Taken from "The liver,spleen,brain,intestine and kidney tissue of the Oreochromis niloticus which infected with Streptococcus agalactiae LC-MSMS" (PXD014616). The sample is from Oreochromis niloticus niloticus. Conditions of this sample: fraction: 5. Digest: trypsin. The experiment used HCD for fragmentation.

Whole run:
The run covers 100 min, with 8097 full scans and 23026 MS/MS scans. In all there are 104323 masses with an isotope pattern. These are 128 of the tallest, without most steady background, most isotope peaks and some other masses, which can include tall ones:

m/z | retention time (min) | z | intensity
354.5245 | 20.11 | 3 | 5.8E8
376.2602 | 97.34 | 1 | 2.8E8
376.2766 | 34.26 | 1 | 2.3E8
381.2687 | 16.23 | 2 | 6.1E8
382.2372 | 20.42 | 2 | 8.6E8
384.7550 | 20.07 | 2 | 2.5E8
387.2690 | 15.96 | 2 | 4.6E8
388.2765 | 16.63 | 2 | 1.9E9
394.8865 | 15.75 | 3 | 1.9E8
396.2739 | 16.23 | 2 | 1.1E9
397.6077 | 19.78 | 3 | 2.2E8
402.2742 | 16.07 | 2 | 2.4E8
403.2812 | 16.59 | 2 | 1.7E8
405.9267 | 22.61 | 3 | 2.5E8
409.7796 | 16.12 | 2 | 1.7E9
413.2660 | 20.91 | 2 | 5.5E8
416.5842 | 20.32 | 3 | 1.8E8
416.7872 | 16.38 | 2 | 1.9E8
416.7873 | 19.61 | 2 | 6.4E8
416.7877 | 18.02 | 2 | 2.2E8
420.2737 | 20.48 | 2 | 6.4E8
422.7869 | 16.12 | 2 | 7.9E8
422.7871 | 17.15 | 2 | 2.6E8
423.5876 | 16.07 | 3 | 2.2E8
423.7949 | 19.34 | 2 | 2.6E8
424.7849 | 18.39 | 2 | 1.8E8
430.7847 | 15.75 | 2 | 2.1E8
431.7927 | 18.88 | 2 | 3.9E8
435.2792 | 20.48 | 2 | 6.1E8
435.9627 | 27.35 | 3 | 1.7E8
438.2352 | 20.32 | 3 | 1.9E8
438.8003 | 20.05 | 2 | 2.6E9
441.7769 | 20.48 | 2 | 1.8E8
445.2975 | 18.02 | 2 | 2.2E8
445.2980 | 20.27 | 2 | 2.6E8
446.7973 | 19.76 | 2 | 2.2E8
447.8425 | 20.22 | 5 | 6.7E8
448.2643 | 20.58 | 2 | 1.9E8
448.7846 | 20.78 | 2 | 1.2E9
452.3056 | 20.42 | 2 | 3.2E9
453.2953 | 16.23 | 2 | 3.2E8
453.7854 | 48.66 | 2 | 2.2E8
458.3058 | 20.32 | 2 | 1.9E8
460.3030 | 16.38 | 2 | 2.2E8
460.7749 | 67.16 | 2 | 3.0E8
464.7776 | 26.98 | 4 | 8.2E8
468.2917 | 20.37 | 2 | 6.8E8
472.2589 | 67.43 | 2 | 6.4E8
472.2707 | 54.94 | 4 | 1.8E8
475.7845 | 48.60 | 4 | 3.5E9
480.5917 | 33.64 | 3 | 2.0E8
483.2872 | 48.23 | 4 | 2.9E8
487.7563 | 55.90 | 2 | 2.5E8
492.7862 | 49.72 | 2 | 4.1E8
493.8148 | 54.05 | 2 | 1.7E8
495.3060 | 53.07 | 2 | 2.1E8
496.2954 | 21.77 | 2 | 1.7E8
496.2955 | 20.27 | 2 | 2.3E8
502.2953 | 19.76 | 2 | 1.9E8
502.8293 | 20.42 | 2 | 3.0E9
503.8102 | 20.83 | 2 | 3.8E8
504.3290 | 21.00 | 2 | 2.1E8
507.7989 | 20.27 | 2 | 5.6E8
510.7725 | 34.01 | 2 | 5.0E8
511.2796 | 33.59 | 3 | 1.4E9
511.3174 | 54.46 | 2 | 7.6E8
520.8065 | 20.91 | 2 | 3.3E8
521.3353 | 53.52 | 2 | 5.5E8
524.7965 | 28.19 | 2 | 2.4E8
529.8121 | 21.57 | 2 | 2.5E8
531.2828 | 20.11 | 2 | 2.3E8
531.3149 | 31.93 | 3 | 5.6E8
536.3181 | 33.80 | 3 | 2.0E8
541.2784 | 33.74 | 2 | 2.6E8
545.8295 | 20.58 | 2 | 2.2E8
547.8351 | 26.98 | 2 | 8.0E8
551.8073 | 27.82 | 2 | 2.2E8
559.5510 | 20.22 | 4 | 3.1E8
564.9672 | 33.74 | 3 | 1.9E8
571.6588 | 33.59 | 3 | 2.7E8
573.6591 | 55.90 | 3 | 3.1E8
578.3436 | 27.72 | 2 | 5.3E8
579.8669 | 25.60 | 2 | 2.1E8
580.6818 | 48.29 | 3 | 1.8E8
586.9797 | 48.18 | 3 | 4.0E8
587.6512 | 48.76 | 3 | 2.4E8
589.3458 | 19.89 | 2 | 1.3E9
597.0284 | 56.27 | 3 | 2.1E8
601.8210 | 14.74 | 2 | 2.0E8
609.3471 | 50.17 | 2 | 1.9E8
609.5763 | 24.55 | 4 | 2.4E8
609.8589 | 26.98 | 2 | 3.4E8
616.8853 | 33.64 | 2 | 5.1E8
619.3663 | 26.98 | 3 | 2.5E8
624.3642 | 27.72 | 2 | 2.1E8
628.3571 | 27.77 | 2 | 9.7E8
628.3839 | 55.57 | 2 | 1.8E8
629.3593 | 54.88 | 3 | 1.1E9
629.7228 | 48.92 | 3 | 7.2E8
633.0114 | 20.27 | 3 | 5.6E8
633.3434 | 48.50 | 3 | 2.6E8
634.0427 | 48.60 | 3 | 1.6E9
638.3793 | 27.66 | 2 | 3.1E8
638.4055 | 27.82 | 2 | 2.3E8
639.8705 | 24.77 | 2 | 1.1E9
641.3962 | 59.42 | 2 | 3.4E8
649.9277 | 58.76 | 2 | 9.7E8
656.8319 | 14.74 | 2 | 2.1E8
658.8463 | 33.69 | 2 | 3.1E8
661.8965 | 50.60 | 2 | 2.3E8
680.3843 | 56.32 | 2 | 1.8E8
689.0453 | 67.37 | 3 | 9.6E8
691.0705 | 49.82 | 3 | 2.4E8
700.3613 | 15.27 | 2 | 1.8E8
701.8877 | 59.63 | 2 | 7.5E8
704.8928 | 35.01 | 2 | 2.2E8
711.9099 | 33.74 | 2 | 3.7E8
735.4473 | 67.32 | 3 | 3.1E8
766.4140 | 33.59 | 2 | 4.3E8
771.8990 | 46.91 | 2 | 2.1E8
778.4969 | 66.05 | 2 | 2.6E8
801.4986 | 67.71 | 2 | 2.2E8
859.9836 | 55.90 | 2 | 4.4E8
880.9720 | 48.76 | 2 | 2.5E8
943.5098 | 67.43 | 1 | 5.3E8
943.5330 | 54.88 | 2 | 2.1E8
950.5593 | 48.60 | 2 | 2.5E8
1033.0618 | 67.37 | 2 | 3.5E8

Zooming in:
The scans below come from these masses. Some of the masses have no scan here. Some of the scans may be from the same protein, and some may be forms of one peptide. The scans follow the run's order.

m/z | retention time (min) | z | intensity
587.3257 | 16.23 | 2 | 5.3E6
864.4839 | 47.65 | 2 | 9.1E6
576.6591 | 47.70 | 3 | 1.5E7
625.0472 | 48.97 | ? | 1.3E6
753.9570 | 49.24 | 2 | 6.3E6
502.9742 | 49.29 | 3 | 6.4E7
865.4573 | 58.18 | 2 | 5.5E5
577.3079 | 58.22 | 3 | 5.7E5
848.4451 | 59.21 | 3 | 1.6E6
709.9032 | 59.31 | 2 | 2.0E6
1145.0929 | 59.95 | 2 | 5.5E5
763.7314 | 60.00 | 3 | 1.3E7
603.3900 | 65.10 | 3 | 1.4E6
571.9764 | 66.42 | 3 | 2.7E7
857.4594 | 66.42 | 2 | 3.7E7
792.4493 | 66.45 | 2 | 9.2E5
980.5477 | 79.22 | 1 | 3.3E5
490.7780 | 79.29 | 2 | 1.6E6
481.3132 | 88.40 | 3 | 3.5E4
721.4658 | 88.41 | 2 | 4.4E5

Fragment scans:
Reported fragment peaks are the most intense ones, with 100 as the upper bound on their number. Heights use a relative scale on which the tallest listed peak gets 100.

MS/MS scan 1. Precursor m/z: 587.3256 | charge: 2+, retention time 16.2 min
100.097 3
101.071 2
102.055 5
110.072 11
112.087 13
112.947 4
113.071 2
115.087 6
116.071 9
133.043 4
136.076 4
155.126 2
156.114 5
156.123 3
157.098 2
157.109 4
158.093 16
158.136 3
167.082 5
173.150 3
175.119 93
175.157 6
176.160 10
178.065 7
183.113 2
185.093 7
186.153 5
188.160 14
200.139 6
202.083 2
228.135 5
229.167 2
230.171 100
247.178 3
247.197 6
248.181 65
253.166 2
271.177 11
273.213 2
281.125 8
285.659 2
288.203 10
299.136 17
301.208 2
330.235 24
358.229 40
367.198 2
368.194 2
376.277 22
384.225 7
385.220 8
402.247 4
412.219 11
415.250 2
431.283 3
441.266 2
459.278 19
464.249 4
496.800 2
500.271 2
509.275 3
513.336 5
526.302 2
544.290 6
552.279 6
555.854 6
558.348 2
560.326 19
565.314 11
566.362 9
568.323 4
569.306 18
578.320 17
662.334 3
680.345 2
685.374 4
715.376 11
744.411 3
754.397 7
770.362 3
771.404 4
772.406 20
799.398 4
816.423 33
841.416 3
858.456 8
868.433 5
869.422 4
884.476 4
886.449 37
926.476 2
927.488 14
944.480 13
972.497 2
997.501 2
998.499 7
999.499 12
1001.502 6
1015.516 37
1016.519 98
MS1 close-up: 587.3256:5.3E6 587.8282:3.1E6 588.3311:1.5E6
Match: (+229.16)-QTEPSNIR (prob. 99%)
From: Neurofilament light chain (NEFL, A0A669BDA3)
Peak annotations: 101.071 [immonium Q]; 102.055 [immonium E]; 112.087 [immonium R-NH3]; 157.109 [y1-H2O]; 158.093 [y1-NH3]; 175.119 [y1]; 230.171 [whole tag]; 271.177 [y2-NH3]; 281.125 [int(PSN-H2O)]; 288.203 [y2]; 299.136 [int(PSN)]; 330.235 [a1]; 358.229 [b1]; 385.220 [y3-NH3]; 402.247 [y3]; 412.219 [int(PSNI)]; 431.283 [a2]; 441.266 [b2-H2O]; 459.278 [b2]; 560.326 [a3]; 568.323 [y5-H2O]; 569.306 [y5-NH3]; 578.320 [parent-H2O 2+]; 685.374 [b4]; 715.376 [y6]; 744.411 [a5]; 754.397 [b5-H2O]; 772.406 [b5]; 799.398 [y7-NH3]; 816.423 [y7]; 858.456 [a6]; 868.433 [b6-H2O]; 869.422 [b6-NH3]; 886.449 [b6]

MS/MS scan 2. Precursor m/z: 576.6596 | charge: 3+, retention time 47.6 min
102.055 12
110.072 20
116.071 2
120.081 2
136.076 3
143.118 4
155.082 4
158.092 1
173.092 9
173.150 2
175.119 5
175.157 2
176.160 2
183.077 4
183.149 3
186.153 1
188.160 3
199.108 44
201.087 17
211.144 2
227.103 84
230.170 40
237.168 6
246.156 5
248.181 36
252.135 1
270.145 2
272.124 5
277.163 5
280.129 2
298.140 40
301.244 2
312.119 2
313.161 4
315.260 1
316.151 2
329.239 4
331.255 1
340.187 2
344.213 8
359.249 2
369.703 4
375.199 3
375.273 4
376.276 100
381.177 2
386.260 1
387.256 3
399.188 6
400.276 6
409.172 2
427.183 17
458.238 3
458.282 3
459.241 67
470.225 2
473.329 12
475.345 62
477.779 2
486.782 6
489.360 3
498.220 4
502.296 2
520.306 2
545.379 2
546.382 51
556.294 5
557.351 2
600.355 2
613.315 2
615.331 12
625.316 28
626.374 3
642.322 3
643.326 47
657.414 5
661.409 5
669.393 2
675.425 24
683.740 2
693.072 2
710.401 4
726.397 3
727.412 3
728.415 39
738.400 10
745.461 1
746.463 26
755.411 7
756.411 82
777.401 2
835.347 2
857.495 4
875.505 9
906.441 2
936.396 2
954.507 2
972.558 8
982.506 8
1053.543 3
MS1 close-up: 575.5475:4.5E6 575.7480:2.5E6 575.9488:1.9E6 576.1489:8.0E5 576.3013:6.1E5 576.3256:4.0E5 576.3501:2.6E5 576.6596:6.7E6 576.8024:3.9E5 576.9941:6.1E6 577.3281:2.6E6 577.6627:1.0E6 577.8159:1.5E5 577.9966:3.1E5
Match: (+229.16)-NDPSLPEAEAVK(+229.16) (prob. 99%)
From: Asparagine--tRNA ligase, cytoplasmic (NARS1, A0A669D8Y3)
Peak annotations: 102.055 [immonium E]; 173.092 [int(EA-CO)]; 183.077 [int(EA-H2O)]; 183.149 [int(LP-CO)]; 199.108 [int(PE-CO)]; 201.087 [int(EA)]; 211.144 [int(LP)]; 227.103 [int(PE)]; 230.170 [whole tag]; 272.124 [int(AEA)]; 280.129 [int(PEA-H2O)]; 298.140 [int(PEA)]; 340.187 [int(LPE)]; 344.213 [b1]; 359.249 [y1-NH3]; 376.276 [y1]; 427.183 [int(PEAE)]; 459.241 [b2]; 475.345 [y2]; 477.779 [y7-H2O 2+]; 486.782 [y7 2+]; 498.220 [int(PEAEA)]; 546.382 [y3]; 556.294 [b3]; 615.331 [a4]; 625.316 [b4-H2O]; 643.326 [b4]; 657.414 [y4-H2O]; 675.425 [y4]; 728.415 [a5]; 738.400 [b5-H2O]; 746.463 [y5]; 756.411 [b5]; 857.495 [y6-H2O]; 875.505 [y6]; 954.507 [a7]; 972.558 [y7]; 982.506 [b7]; 1053.543 [b8]

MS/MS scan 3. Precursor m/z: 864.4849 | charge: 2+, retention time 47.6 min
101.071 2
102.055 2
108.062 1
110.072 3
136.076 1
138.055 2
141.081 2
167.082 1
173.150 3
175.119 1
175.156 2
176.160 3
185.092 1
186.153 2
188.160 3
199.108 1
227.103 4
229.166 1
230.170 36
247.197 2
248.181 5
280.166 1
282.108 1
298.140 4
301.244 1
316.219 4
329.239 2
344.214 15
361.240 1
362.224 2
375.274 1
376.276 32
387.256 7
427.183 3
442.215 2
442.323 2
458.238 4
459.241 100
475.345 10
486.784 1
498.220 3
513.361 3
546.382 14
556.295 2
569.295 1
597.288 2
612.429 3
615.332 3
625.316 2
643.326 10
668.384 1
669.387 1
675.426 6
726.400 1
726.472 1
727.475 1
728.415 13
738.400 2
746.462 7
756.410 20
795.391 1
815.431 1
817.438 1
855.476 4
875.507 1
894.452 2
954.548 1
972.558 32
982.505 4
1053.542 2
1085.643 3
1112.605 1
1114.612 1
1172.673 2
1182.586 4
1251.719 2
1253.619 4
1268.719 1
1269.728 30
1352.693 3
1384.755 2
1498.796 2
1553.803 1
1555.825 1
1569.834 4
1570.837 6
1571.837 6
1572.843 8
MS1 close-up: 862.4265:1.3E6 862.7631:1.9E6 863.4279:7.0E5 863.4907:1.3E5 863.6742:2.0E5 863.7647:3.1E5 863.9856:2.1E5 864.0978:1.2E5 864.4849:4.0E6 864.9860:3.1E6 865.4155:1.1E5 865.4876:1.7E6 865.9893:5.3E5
The same neutral mass as scan 2, at another charge and at about the same time. The peaks in common include that scan's y1, y2, y3, y4, y5, y6, y7 and y7 2+.
Match: (+229.16)-NDPSLPEAEAVK(+229.16) (prob. 99%)
From: Asparagine--tRNA ligase, cytoplasmic (NARS1, A0A669D8Y3)
Peak annotations: 102.055 [immonium E]; 167.082 [int(PS-H2O)]; 185.092 [int(PS)]; 199.108 [int(PE-CO)]; 227.103 [int(PE)]; 230.170 [whole tag]; 298.140 [int(PEA)]; 316.219 [a1]; 344.214 [b1]; 376.276 [y1]; 427.183 [int(PEAE)]; 442.215 [b2-NH3]; 459.241 [b2]; 475.345 [y2]; 486.784 [y7 2+]; 498.220 [int(PEAEA)]; 546.382 [y3]; 556.295 [b3]; 597.288 [int(PEAEAV)]; 615.332 [a4]; 625.316 [b4-H2O]; 643.326 [b4]; 675.426 [y4]; 728.415 [a5]; 738.400 [b5-H2O]; 746.462 [y5]; 756.410 [b5]; 855.476 [parent-H2O 2+]; 875.507 [y6]; 954.548 [y7-H2O]; 972.558 [y7]; 982.505 [b7]; 1053.542 [b8]; 1085.643 [y8]; 1172.673 [y9]; 1182.586 [b9]; 1251.719 [y10-H2O]; 1253.619 [b10]; 1269.728 [y10]; 1352.693 [b11]; 1384.755 [y11]

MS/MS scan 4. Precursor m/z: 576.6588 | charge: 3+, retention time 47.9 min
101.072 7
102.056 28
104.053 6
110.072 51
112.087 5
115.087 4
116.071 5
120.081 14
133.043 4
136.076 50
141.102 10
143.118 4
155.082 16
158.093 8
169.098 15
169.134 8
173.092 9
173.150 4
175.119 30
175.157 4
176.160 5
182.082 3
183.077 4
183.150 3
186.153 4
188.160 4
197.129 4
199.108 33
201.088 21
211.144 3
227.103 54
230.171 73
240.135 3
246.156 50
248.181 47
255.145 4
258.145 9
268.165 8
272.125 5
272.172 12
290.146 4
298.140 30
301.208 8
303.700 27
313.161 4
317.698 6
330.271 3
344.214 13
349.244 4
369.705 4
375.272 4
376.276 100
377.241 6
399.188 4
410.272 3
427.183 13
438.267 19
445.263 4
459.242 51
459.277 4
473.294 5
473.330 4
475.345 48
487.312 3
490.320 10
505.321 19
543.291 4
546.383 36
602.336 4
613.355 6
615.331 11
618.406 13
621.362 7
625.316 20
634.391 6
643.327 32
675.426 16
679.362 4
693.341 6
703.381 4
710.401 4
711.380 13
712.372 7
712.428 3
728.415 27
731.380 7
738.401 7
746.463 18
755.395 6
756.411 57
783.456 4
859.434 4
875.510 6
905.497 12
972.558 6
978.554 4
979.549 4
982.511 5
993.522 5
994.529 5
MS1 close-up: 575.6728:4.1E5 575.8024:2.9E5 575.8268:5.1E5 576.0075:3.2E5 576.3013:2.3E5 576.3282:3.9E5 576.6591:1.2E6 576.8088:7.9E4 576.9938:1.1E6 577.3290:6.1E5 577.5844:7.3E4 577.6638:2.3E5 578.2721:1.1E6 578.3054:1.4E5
The same neutral mass as scan 3, in a different charge state and at about the same time. Shared peaks include scan 3's b7, y1, y2, y3, y4, y5, y6 and y7.
Match: (+229.16)-NDPSLPEAEAVK(+229.16) (prob. 99%)
From: Asparagine--tRNA ligase, cytoplasmic (NARS1, A0A669D8Y3)
Peak annotations: 102.056 [immonium E]; 230.171 [whole tag]; 272.125 [int(AEA)]; 298.140 [int(PEA)]; 344.214 [b1]; 376.276 [y1]; 427.183 [int(PEAE)]; 459.242 [b2]; 475.345 [y2]; 546.383 [y3]; 615.331 [a4]; 625.316 [b4-H2O]; 643.327 [b4]; 675.426 [y4]; 728.415 [a5]; 738.401 [b5-H2O]; 746.463 [y5]; 756.411 [b5]; 875.510 [y6]; 972.558 [y7]; 982.511 [b7]

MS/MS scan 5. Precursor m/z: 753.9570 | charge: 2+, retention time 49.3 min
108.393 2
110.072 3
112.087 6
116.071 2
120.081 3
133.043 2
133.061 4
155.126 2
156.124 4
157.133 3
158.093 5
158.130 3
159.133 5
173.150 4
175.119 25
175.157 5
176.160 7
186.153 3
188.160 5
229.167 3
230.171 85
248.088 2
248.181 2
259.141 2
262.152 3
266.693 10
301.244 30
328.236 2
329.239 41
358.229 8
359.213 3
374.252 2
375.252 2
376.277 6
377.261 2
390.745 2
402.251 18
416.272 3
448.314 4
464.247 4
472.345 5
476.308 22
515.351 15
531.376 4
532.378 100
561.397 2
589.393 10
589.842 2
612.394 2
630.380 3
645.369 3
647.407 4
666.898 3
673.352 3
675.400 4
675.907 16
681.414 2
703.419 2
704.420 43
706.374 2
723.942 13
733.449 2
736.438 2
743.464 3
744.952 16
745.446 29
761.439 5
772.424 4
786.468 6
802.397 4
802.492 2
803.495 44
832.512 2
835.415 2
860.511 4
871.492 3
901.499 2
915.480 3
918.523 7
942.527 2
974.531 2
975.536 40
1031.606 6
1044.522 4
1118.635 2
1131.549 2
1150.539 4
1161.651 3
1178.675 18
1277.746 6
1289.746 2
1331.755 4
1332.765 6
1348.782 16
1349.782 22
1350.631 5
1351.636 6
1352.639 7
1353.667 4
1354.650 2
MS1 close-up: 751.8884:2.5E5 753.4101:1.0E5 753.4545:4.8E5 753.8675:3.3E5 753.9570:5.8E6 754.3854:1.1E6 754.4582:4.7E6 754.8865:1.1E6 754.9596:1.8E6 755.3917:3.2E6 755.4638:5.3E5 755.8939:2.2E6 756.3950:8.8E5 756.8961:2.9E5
Match: (+229.16)-VFLDGVDK(+229.16)R (prob. 99%)
From: ADP/ATP translocase (SLC25A5, I3J3U8)
Peak annotations: 112.087 [immonium R-NH3]; 120.081 [immonium F]; 158.093 [y1-NH3]; 175.119 [y1]; 230.171 [whole tag]; 301.244 [a1]; 329.239 [b1]; 402.251 [y5 2+]; 448.314 [a2]; 476.308 [b2]; 515.351 [y2-NH3]; 532.378 [y2]; 561.397 [a3]; 589.393 [b3]; 589.842 [y8 2+]; 630.380 [y3-NH3]; 647.407 [y3]; 666.898 [b8 2+]; 704.420 [b4]; 733.449 [a5]; 744.952 [parent-H2O 2+]; 745.446 [parent-NH3 2+]; 761.439 [b5]; 786.468 [y5-NH3]; 803.495 [y5]; 832.512 [a6]; 860.511 [b6]; 901.499 [y6-NH3]; 918.523 [y6]; 975.536 [b7]; 1031.606 [y7]; 1161.651 [y8-NH3]; 1178.675 [y8]

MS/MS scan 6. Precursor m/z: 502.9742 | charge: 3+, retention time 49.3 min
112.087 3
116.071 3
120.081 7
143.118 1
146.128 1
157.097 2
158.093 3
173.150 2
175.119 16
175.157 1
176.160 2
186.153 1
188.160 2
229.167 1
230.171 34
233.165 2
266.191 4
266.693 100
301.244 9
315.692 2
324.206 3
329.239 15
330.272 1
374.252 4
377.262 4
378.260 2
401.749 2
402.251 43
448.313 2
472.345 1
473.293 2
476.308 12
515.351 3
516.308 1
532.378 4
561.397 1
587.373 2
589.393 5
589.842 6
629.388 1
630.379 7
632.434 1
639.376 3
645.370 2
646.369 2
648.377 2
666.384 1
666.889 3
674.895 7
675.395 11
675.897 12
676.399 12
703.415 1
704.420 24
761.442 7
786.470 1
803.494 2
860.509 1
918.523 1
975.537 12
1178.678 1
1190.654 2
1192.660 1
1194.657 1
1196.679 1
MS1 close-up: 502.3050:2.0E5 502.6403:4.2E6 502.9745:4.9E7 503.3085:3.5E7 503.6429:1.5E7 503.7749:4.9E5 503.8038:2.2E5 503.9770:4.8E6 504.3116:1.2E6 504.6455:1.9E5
Same neutral mass as scan 5, in a different charge state and at about the same time. Shared peaks include that scan's b7, y1, y2, y5, y5 2+, y6, y8 and y8 2+.
Match: (+229.16)-VFLDGVDK(+229.16)R (prob. 99%)
From: ADP/ATP translocase (SLC25A5, I3J3U8)
Peak annotations: 112.087 [immonium R-NH3]; 120.081 [immonium F]; 157.097 [int(GV)]; 158.093 [y1-NH3]; 175.119 [y1]; 230.171 [whole tag]; 266.693 [y2 2+]; 301.244 [a1]; 315.692 [y3-NH3 2+]; 324.206 [y3 2+]; 329.239 [b1]; 402.251 [y5 2+]; 448.313 [a2]; 473.293 [int(DK(+229.16))]; 476.308 [b2]; 515.351 [y2-NH3]; 516.308 [y7 2+]; 532.378 [y2]; 561.397 [a3]; 589.393 [b3]; 589.842 [y8 2+]; 629.388 [int(GVDK(+229.16))]; 630.379 [y3-NH3]; 704.420 [b4]; 761.442 [b5]; 786.470 [y5-NH3]; 803.494 [y5]; 860.509 [b6]; 918.523 [y6]; 975.537 [b7]; 1178.678 [y8]

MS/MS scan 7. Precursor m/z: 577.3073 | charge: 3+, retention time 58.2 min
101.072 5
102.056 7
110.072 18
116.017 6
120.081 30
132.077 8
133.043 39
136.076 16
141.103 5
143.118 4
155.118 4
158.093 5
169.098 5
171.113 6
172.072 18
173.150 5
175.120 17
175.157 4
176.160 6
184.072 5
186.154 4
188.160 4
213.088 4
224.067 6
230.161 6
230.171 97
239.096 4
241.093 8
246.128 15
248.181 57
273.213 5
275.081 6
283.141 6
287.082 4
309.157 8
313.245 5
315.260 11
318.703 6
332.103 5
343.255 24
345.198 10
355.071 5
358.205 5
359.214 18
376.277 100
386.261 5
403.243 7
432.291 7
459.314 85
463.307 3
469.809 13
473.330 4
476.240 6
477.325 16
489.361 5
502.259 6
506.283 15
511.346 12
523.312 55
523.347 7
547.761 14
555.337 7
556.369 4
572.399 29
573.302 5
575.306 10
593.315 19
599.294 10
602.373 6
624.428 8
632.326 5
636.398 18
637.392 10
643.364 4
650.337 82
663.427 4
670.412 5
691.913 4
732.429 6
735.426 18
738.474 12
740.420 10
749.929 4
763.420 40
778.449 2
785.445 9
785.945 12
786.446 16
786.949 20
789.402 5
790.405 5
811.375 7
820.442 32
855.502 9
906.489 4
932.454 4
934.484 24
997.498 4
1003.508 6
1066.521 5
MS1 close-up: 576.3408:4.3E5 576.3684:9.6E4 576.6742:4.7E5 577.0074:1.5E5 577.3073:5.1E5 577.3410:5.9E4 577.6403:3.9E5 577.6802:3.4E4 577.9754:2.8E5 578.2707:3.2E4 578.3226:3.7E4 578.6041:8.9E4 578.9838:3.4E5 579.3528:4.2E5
Match: (+229.16)-EFSGLGNC(+57.02)LM(+15.99)K(+229.16) (prob. 99%)
From: ADP/ATP translocase (SLC25A5, I3J3U8)
Peak annotations: 102.056 [immonium E]; 120.081 [immonium F]; 133.043 [immonium C(cam)]; 230.171 [whole tag]; 318.703 [y3 2+]; 332.103 [int(GNC(+57.02))]; 359.214 [b1]; 376.277 [y1]; 459.314 [y2-CH4SO]; 506.283 [b2]; 523.312 [y2]; 572.399 [y3-CH4SO]; 575.306 [b3-H2O]; 593.315 [b3]; 632.326 [b4-H2O]; 636.398 [y3]; 650.337 [b4]; 732.429 [y4-CH4SO]; 735.426 [a5]; 763.420 [b5]; 820.442 [b6]; 906.489 [a7]; 934.484 [b7]
Probably mixed in: (+229.16)-IPAINVNDSVTK(+229.16) [z=3] - 477.325 [y2]; 511.346 [b3]; 624.428 [b4]; 663.427 [y4]; 738.474 [b5]; 778.449 [y5]

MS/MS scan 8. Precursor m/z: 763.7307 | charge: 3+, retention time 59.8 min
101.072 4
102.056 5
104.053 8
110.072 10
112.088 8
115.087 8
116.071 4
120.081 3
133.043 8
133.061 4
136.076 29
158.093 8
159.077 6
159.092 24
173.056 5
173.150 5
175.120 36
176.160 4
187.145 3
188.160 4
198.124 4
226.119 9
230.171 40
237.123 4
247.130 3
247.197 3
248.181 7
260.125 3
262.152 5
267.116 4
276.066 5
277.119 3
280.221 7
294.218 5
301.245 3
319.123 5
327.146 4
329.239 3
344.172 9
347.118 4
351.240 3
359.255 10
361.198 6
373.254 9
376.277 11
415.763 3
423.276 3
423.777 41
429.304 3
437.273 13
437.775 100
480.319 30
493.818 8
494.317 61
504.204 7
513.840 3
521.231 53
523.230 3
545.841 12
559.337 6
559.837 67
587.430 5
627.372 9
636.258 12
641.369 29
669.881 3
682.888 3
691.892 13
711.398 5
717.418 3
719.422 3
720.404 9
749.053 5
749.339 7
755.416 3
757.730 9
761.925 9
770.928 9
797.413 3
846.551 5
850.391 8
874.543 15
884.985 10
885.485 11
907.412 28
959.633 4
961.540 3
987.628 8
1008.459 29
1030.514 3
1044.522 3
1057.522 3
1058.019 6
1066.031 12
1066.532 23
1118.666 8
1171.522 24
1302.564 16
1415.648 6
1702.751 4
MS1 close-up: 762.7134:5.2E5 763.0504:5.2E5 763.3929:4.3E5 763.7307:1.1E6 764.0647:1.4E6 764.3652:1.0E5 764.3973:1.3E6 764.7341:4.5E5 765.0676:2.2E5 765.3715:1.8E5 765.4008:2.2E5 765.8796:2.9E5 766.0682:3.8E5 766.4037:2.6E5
Match: (+229.16)-K(+229.16)GTEIMYTGTIDC(+57.02)WR (prob. 99%)
From: ADP/ATP translocase (SLC25A5, I3J3U8)
Peak annotations: 102.056 [immonium E]; 104.053 [immonium M]; 112.088 [immonium R-NH3]; 133.043 [immonium C(cam)]; 136.076 [immonium Y]; 158.093 [y1-NH3]; 159.077 [int(GT)]; 159.092 [immonium W]; 175.120 [y1]; 230.171 [whole tag]; 260.125 [int(TGT)]; 276.066 [int(DC(+57.02))]; 294.218 [b1 2+]; 319.123 [int(C(+57.02)W-CO)]; 344.172 [y2-NH3]; 347.118 [int(C(+57.02)W)]; 361.198 [y2]; 373.254 [b3 2+]; 437.775 [b4 2+]; 494.317 [b5 2+]; 504.204 [y3-NH3]; 521.231 [y3]; 559.837 [b6 2+]; 587.430 [b1]; 636.258 [y4]; 641.369 [b7 2+]; 682.888 [b8-H2O 2+]; 691.892 [b8 2+]; 711.398 [b9-H2O 2+]; 720.404 [b9 2+]; 749.339 [y5]; 757.730 [parent-H2O 3+]; 761.925 [b10-H2O 2+]; 770.928 [b10 2+]; 846.551 [a4]; 850.391 [y6]; 874.543 [b4]; 884.985 [b12 2+]; 885.485 [b12 2+ iso1]; 907.412 [y7]; 959.633 [a5]; 987.628 [b5]; 1008.459 [y8]; 1118.666 [b6]; 1171.522 [y9]; 1302.564 [y10]; 1415.648 [y11]; 1702.751 [y14]

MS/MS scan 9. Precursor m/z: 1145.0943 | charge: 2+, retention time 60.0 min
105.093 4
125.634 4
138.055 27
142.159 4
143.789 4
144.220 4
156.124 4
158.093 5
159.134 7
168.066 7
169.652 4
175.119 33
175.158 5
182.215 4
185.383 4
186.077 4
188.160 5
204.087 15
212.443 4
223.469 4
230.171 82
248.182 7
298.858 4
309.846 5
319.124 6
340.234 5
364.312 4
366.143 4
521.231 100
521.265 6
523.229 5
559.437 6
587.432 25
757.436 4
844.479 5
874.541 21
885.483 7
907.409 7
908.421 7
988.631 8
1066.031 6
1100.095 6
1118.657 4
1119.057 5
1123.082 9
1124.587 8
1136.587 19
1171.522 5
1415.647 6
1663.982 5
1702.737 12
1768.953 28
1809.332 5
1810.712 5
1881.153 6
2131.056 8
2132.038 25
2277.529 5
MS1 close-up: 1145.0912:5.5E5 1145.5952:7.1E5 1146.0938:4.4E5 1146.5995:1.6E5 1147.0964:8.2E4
Same neutral mass as scan 8, at another charge and at about the same time. Shared peaks include that scan's b1, b4, b6, y1, y3, y7, y9 and y11.
Match: (+229.16)-K(+229.16)GTEIMYTGTIDC(+57.02)WR (prob. 90%)
From: ADP/ATP translocase (SLC25A5, I3J3U8)
Peak annotations: 158.093 [y1-NH3]; 175.119 [y1]; 230.171 [whole tag]; 521.231 [y3]; 559.437 [a1]; 587.432 [b1]; 874.541 [b4]; 907.409 [y7]; 908.421 [y7 iso1]; 1118.657 [b6]; 1136.587 [parent-NH3 2+]; 1171.522 [y9]; 1415.647 [y11]; 1768.953 [b12]

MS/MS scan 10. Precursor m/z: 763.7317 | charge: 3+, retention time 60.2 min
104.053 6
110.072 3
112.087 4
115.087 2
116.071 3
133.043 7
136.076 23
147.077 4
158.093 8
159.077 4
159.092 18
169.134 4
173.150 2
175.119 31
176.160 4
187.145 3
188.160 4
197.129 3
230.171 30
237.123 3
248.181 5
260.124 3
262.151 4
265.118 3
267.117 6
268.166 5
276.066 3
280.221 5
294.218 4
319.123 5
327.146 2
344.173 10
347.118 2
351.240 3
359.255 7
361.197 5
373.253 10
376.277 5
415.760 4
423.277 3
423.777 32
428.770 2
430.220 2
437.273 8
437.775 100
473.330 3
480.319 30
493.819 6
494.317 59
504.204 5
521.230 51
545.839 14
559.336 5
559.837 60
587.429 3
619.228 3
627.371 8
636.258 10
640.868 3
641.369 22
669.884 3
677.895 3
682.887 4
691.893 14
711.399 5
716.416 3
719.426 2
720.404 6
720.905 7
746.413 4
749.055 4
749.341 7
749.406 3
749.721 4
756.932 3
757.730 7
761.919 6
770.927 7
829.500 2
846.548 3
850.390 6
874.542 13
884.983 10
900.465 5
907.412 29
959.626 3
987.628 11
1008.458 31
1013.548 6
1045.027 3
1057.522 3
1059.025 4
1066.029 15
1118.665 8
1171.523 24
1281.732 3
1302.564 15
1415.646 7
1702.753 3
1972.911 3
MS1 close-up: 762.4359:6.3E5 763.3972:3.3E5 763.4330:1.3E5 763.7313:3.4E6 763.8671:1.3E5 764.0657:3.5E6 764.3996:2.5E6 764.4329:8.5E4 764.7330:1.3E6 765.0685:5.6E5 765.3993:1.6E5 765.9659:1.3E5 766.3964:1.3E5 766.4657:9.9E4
The same neutral mass as scan 9, in a different charge state and at about the same time. Shared peaks include scan 9's b1, b4, b6, y1, y3, y7, y9 and y11.
Match: (+229.16)-K(+229.16)GTEIMYTGTIDC(+57.02)WR (prob. 99%)
From: ADP/ATP translocase (SLC25A5, I3J3U8)
Peak annotations: 104.053 [immonium M]; 112.087 [immonium R-NH3]; 133.043 [immonium C(cam)]; 136.076 [immonium Y]; 158.093 [y1-NH3]; 159.077 [int(GT)]; 159.092 [immonium W]; 175.119 [y1]; 230.171 [whole tag]; 237.123 [int(YT-CO)]; 260.124 [int(TGT)]; 265.118 [int(YT)]; 276.066 [int(DC(+57.02))]; 294.218 [b1 2+]; 319.123 [int(C(+57.02)W-CO)]; 344.173 [y2-NH3]; 347.118 [int(C(+57.02)W)]; 361.197 [y2]; 373.253 [b3 2+]; 428.770 [b4-H2O 2+]; 437.775 [b4 2+]; 494.317 [b5 2+]; 504.204 [y3-NH3]; 521.230 [y3]; 559.837 [b6 2+]; 587.429 [b1]; 619.228 [y4-NH3]; 636.258 [y4]; 641.369 [b7 2+]; 682.887 [b8-H2O 2+]; 691.893 [b8 2+]; 711.399 [b9-H2O 2+]; 720.404 [b9 2+]; 720.905 [b9 2+ iso1]; 749.341 [y5]; 757.730 [parent-H2O 3+]; 761.919 [b10-H2O 2+]; 770.927 [b10 2+]; 846.548 [a4]; 850.390 [y6]; 874.542 [b4]; 884.983 [b12 2+]; 907.412 [y7]; 959.626 [a5]; 987.628 [b5]; 1008.458 [y8]; 1118.665 [b6]; 1171.523 [y9]; 1281.732 [b7]; 1302.564 [y10]; 1415.646 [y11]; 1702.753 [y14]

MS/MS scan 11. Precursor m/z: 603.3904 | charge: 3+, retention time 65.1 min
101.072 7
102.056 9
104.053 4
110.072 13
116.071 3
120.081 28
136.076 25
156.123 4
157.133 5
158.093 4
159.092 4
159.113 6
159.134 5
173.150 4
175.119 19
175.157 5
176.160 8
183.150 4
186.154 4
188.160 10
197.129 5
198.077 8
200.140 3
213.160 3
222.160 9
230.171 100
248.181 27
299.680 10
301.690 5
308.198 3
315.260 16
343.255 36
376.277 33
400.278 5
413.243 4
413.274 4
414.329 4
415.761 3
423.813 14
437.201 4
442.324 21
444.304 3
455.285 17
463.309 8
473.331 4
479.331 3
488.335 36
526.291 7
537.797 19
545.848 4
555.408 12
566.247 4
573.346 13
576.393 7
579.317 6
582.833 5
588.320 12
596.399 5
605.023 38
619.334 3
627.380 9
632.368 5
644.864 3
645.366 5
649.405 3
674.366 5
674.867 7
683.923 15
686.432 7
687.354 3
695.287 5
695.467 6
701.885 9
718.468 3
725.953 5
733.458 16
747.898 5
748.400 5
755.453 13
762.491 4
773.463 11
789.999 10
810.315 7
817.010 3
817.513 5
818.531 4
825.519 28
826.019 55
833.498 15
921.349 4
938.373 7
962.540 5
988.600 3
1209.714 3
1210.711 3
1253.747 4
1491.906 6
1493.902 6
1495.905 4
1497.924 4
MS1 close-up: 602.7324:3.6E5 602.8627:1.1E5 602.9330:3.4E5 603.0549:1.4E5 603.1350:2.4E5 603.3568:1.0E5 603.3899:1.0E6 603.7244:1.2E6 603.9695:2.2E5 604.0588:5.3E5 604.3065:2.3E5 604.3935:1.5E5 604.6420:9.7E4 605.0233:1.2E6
Match: (+229.16)-LVLYDELK(+229.16)K(+229.16) (prob. 99%)
From: ADP/ATP translocase (SLC25A5, I3J3U8)
Peak annotations: 102.056 [immonium E]; 136.076 [immonium Y]; 230.171 [whole tag]; 315.260 [a1]; 343.255 [b1]; 376.277 [y1]; 414.329 [a2]; 423.813 [y3 2+]; 442.324 [b2]; 479.331 [y4-H2O 2+]; 488.335 [y4 2+]; 545.848 [y5 2+]; 555.408 [b3]; 627.380 [y6 2+]; 683.923 [y7 2+]; 718.468 [b4]; 733.458 [y8 2+]; 833.498 [b5]; 962.540 [b6]; 1253.747 [y6]

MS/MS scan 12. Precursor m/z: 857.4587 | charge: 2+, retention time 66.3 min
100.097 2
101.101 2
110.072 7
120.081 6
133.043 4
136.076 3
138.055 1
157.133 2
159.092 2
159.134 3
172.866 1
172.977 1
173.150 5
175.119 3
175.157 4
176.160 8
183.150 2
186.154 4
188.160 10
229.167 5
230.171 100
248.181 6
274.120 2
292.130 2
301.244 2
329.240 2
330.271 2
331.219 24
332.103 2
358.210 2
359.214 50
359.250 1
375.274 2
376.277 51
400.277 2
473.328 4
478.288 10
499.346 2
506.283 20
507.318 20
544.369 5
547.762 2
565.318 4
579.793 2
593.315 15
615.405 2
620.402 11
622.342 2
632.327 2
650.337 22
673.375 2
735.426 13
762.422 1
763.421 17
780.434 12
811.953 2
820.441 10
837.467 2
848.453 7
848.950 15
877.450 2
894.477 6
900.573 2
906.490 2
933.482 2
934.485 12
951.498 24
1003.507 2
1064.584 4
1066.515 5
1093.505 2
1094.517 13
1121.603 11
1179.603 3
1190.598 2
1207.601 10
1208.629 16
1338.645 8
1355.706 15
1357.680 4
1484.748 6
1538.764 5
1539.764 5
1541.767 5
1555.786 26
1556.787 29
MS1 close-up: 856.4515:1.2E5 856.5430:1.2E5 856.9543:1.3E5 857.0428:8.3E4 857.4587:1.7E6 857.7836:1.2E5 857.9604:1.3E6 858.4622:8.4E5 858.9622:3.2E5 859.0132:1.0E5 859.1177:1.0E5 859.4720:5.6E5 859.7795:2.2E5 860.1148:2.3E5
Relative to scan 7, the neutral mass is about 16.00 Da lighter. Shared peaks include that scan's b1, b2, b3, b4, b5, b6, b7 and y1. Moved by the same mass: that scan's y2 to 507.318, y3 to 620.402.
Match: (+229.16)-EFSGLGNC(+57.02)LMK(+229.16) (prob. 99%)
From: ADP/ATP translocase (SLC25A5, I3J3U8)
Peak annotations: 120.081 [immonium F]; 133.043 [immonium C(cam)]; 230.171 [whole tag]; 274.120 [int(FSG-H2O)]; 292.130 [int(FSG)]; 331.219 [a1]; 332.103 [int(GNC(+57.02))]; 359.214 [b1]; 359.250 [y1-NH3]; 376.277 [y1]; 478.288 [a2]; 506.283 [b2]; 507.318 [y2]; 565.318 [a3]; 593.315 [b3]; 620.402 [y3]; 622.342 [a4]; 632.327 [b4-H2O]; 650.337 [b4]; 735.426 [a5]; 762.422 [y4-H2O]; 763.421 [b5]; 780.434 [y4]; 820.441 [b6]; 848.453 [parent-H2O 2+]; 848.950 [parent-NH3 2+]; 877.450 [y5-NH3]; 894.477 [y5]; 906.490 [a7]; 934.485 [b7]; 951.498 [y6]; 1064.584 [y7]; 1066.515 [a8]; 1094.517 [b8]; 1121.603 [y8]; 1179.603 [a9]; 1207.601 [b9]; 1208.629 [y9]; 1338.645 [b10]; 1355.706 [y10]

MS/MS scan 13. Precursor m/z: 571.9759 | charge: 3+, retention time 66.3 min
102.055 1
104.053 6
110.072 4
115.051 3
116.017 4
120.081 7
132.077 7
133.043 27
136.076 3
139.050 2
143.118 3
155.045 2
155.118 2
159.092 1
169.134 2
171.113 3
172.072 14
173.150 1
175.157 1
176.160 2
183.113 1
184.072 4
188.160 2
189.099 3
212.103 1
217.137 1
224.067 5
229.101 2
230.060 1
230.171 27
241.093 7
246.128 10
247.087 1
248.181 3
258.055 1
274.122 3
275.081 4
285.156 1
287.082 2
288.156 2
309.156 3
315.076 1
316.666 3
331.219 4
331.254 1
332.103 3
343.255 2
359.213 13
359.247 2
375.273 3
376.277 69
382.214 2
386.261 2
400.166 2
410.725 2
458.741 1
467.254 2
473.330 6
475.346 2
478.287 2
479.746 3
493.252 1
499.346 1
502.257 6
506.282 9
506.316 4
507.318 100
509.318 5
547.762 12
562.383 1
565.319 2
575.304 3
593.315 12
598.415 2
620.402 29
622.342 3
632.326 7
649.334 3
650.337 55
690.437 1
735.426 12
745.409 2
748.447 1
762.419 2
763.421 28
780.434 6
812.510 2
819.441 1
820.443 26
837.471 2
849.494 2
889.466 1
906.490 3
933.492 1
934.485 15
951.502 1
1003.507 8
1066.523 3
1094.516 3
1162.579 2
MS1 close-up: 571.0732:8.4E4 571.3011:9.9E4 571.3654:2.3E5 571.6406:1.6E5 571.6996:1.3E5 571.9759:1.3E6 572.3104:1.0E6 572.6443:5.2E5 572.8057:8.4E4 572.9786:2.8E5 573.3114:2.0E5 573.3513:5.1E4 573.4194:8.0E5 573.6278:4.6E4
The same neutral mass as scan 12, in a different charge state and at about the same time. The peaks in common include scan 12's b6, b7, b8, y1, y2, y3, y4 and y6.
Match: (+229.16)-EFSGLGNC(+57.02)LMK(+229.16) (prob. 99%)
From: ADP/ATP translocase (SLC25A5, I3J3U8)
Peak annotations: 102.055 [immonium E]; 104.053 [immonium M]; 120.081 [immonium F]; 133.043 [immonium C(cam)]; 143.118 [int(GL-CO)]; 171.113 [int(GL)]; 172.072 [int(GN)]; 230.171 [whole tag]; 246.128 [int(C(+57.02)L-CO)]; 247.087 [int(NC(+57.02)-CO)]; 274.122 [int(C(+57.02)L)]; 275.081 [int(NC(+57.02))]; 285.156 [int(LGN)]; 331.219 [a1]; 332.103 [int(GNC(+57.02))]; 359.213 [b1]; 359.247 [y1-NH3]; 376.277 [y1]; 478.287 [a2]; 506.282 [b2]; 507.318 [y2]; 565.319 [a3]; 575.304 [b3-H2O]; 593.315 [b3]; 620.402 [y3]; 622.342 [a4]; 632.326 [b4-H2O]; 650.337 [b4]; 735.426 [a5]; 745.409 [b5-H2O]; 762.419 [y4-H2O]; 763.421 [b5]; 780.434 [y4]; 820.443 [b6]; 906.490 [a7]; 934.485 [b7]; 951.502 [y6]; 1066.523 [a8]; 1094.516 [b8]

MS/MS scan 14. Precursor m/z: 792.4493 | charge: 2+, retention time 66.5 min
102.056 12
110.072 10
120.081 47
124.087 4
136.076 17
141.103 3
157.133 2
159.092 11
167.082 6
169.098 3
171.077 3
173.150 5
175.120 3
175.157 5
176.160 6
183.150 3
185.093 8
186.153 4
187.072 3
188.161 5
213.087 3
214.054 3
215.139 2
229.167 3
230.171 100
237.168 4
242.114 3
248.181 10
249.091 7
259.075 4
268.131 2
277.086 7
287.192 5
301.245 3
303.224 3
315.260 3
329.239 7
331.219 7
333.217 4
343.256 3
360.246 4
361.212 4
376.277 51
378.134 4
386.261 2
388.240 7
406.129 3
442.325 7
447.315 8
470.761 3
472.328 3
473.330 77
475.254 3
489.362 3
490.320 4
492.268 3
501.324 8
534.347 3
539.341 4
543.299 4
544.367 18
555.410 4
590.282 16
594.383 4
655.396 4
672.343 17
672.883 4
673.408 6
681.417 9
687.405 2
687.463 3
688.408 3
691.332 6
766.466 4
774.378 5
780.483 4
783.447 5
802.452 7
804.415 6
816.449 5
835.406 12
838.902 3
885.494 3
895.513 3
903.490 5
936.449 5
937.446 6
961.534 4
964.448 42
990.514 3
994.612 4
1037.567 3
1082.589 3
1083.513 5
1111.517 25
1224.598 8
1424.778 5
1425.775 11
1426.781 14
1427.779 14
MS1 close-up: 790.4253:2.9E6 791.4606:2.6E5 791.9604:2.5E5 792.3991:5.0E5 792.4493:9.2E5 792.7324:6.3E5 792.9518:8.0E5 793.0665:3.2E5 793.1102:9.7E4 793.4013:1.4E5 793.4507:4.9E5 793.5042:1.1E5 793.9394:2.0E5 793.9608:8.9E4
Match: (+229.16)-MNDTLVSFAK(+229.16) (prob. 99%)
From: ADP/ATP translocase (SLC25A5, I3J3U8)
Peak annotations: 120.081 [immonium F]; 230.171 [whole tag]; 333.217 [a1]; 361.212 [b1]; 376.277 [y1]; 447.315 [y2]; 475.254 [b2]; 590.282 [b3]; 594.383 [y3]; 681.417 [y4]; 691.332 [b4]; 780.483 [y5]; 783.447 [parent-H2O 2+]; 804.415 [b5]; 903.490 [b6]; 990.514 [b7]; 994.612 [y7]

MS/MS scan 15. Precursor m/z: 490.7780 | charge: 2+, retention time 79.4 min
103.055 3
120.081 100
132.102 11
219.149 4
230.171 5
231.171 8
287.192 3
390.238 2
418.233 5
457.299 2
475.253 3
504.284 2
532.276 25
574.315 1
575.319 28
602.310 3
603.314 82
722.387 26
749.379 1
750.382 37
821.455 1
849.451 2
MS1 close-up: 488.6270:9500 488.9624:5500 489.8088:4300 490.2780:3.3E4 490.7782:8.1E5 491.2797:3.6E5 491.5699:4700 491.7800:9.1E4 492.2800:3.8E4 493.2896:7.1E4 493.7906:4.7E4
Match: (+229.16)-GMGGAFVL (prob. 99%)
From: ADP/ATP translocase (SLC25A5, I3J3U8)
Peak annotations: 120.081 [immonium F]; 132.102 [y1]; 230.171 [whole tag]; 231.171 [y2]; 287.192 [b1]; 390.238 [a2]; 418.233 [b2]; 475.253 [b3]; 504.284 [a4]; 532.276 [b4]; 575.319 [a5]; 603.314 [b5]; 722.387 [a6]; 750.382 [b6]; 821.455 [a7]; 849.451 [b7]

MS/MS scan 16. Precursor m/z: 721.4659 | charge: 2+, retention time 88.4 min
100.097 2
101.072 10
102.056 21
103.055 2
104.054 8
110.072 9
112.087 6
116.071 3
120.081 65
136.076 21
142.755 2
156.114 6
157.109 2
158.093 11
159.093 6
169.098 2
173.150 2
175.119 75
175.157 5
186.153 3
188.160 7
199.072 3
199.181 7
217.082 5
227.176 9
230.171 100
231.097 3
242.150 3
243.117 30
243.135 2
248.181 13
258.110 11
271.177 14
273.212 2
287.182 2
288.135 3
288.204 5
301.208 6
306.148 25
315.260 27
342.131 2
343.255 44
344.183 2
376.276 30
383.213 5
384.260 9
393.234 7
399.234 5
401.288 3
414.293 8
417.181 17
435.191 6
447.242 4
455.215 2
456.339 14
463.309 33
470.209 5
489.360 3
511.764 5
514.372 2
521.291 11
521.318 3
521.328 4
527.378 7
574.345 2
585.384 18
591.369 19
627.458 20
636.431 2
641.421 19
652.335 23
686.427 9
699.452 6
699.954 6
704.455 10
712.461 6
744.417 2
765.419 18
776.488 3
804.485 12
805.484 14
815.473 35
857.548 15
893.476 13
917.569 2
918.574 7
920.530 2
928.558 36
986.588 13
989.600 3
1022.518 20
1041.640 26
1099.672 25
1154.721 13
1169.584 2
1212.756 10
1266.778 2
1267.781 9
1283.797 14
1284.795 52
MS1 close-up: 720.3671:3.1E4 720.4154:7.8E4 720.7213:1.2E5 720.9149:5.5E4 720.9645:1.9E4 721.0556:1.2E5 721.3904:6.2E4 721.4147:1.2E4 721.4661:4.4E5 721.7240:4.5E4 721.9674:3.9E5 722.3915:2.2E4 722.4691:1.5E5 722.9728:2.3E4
Match: (+229.16)-LLETELLLLR (prob. 99%)
From: Neurofilament light chain (NEFL, A0A669BDA3)
Peak annotations: 102.056 [immonium E]; 112.087 [immonium R-NH3]; 157.109 [y1-H2O]; 158.093 [y1-NH3]; 175.119 [y1]; 230.171 [whole tag]; 271.177 [y2-NH3]; 288.204 [y2]; 315.260 [a1]; 343.255 [b1]; 344.183 [int(LET)]; 384.260 [y3-NH3]; 401.288 [y3]; 456.339 [b2]; 514.372 [y4]; 585.384 [b3]; 627.458 [y5]; 686.427 [b4]; 712.461 [parent-H2O 2+]; 815.473 [b5]; 857.548 [y7]; 928.558 [b6]; 986.588 [y8]; 1041.640 [b7]; 1099.672 [y9]; 1154.721 [b8]
Probably mixed in: (+229.16)-YQMLQEFASELQSK(+229.16) [z=3] - 376.276 [y1]; 463.309 [y2]; 521.291 [b2]; 591.369 [y3]; 652.335 [b3]; 704.455 [y4]; 765.419 [b4]; 893.476 [b5]; 920.530 [y6]; 1022.518 [b6]; 1169.584 [b7]

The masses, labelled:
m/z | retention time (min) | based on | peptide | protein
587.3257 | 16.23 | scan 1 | (+229.16)-QTEPSNIR | NEFL
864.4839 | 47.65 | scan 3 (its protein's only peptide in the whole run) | (+229.16)-NDPSLPEAEAVK(+229.16) | NARS1 (rests on one peptide)
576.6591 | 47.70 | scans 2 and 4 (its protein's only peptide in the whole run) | (+229.16)-NDPSLPEAEAVK(+229.16) | NARS1 (rests on one peptide)
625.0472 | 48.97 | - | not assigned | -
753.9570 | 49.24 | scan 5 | (+229.16)-VFLDGVDK(+229.16)R | SLC25A5
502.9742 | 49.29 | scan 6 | (+229.16)-VFLDGVDK(+229.16)R | SLC25A5
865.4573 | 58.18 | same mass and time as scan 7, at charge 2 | (+229.16)-EFSGLGNC(+57.02)LM(+15.99)K(+229.16) | SLC25A5
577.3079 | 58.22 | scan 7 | (+229.16)-EFSGLGNC(+57.02)LM(+15.99)K(+229.16) | SLC25A5
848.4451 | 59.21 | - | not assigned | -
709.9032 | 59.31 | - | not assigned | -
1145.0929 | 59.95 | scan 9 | (+229.16)-K(+229.16)GTEIMYTGTIDC(+57.02)WR | SLC25A5
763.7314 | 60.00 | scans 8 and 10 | (+229.16)-K(+229.16)GTEIMYTGTIDC(+57.02)WR | SLC25A5
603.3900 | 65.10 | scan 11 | (+229.16)-LVLYDELK(+229.16)K(+229.16) | SLC25A5
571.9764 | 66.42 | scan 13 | (+229.16)-EFSGLGNC(+57.02)LMK(+229.16) | SLC25A5
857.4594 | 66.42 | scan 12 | (+229.16)-EFSGLGNC(+57.02)LMK(+229.16) | SLC25A5
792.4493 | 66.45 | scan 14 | (+229.16)-MNDTLVSFAK(+229.16) | SLC25A5
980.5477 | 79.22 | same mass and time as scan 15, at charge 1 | (+229.16)-GMGGAFVL | SLC25A5
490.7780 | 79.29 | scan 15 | (+229.16)-GMGGAFVL | SLC25A5
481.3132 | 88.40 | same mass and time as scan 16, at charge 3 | (+229.16)-LLETELLLLR | NEFL
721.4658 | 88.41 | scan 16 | (+229.16)-LLETELLLLR | NEFL

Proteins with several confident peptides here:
- Scans 1 and 16: 2 peptides of Neurofilament light chain (NEFL, A0A669BDA3). These scans cover residues 125-134 and 137-144 of its 531 residues.
- Scans 5, 6, 7, 8, 9, 10, 11, 12, 13, 14 and 15: 6 peptides of ADP/ATP translocase (SLC25A5, I3J3U8). These scans cover residues 1-10, 98-106, 153-163, 245-259 and 281-296 of its 310 residues.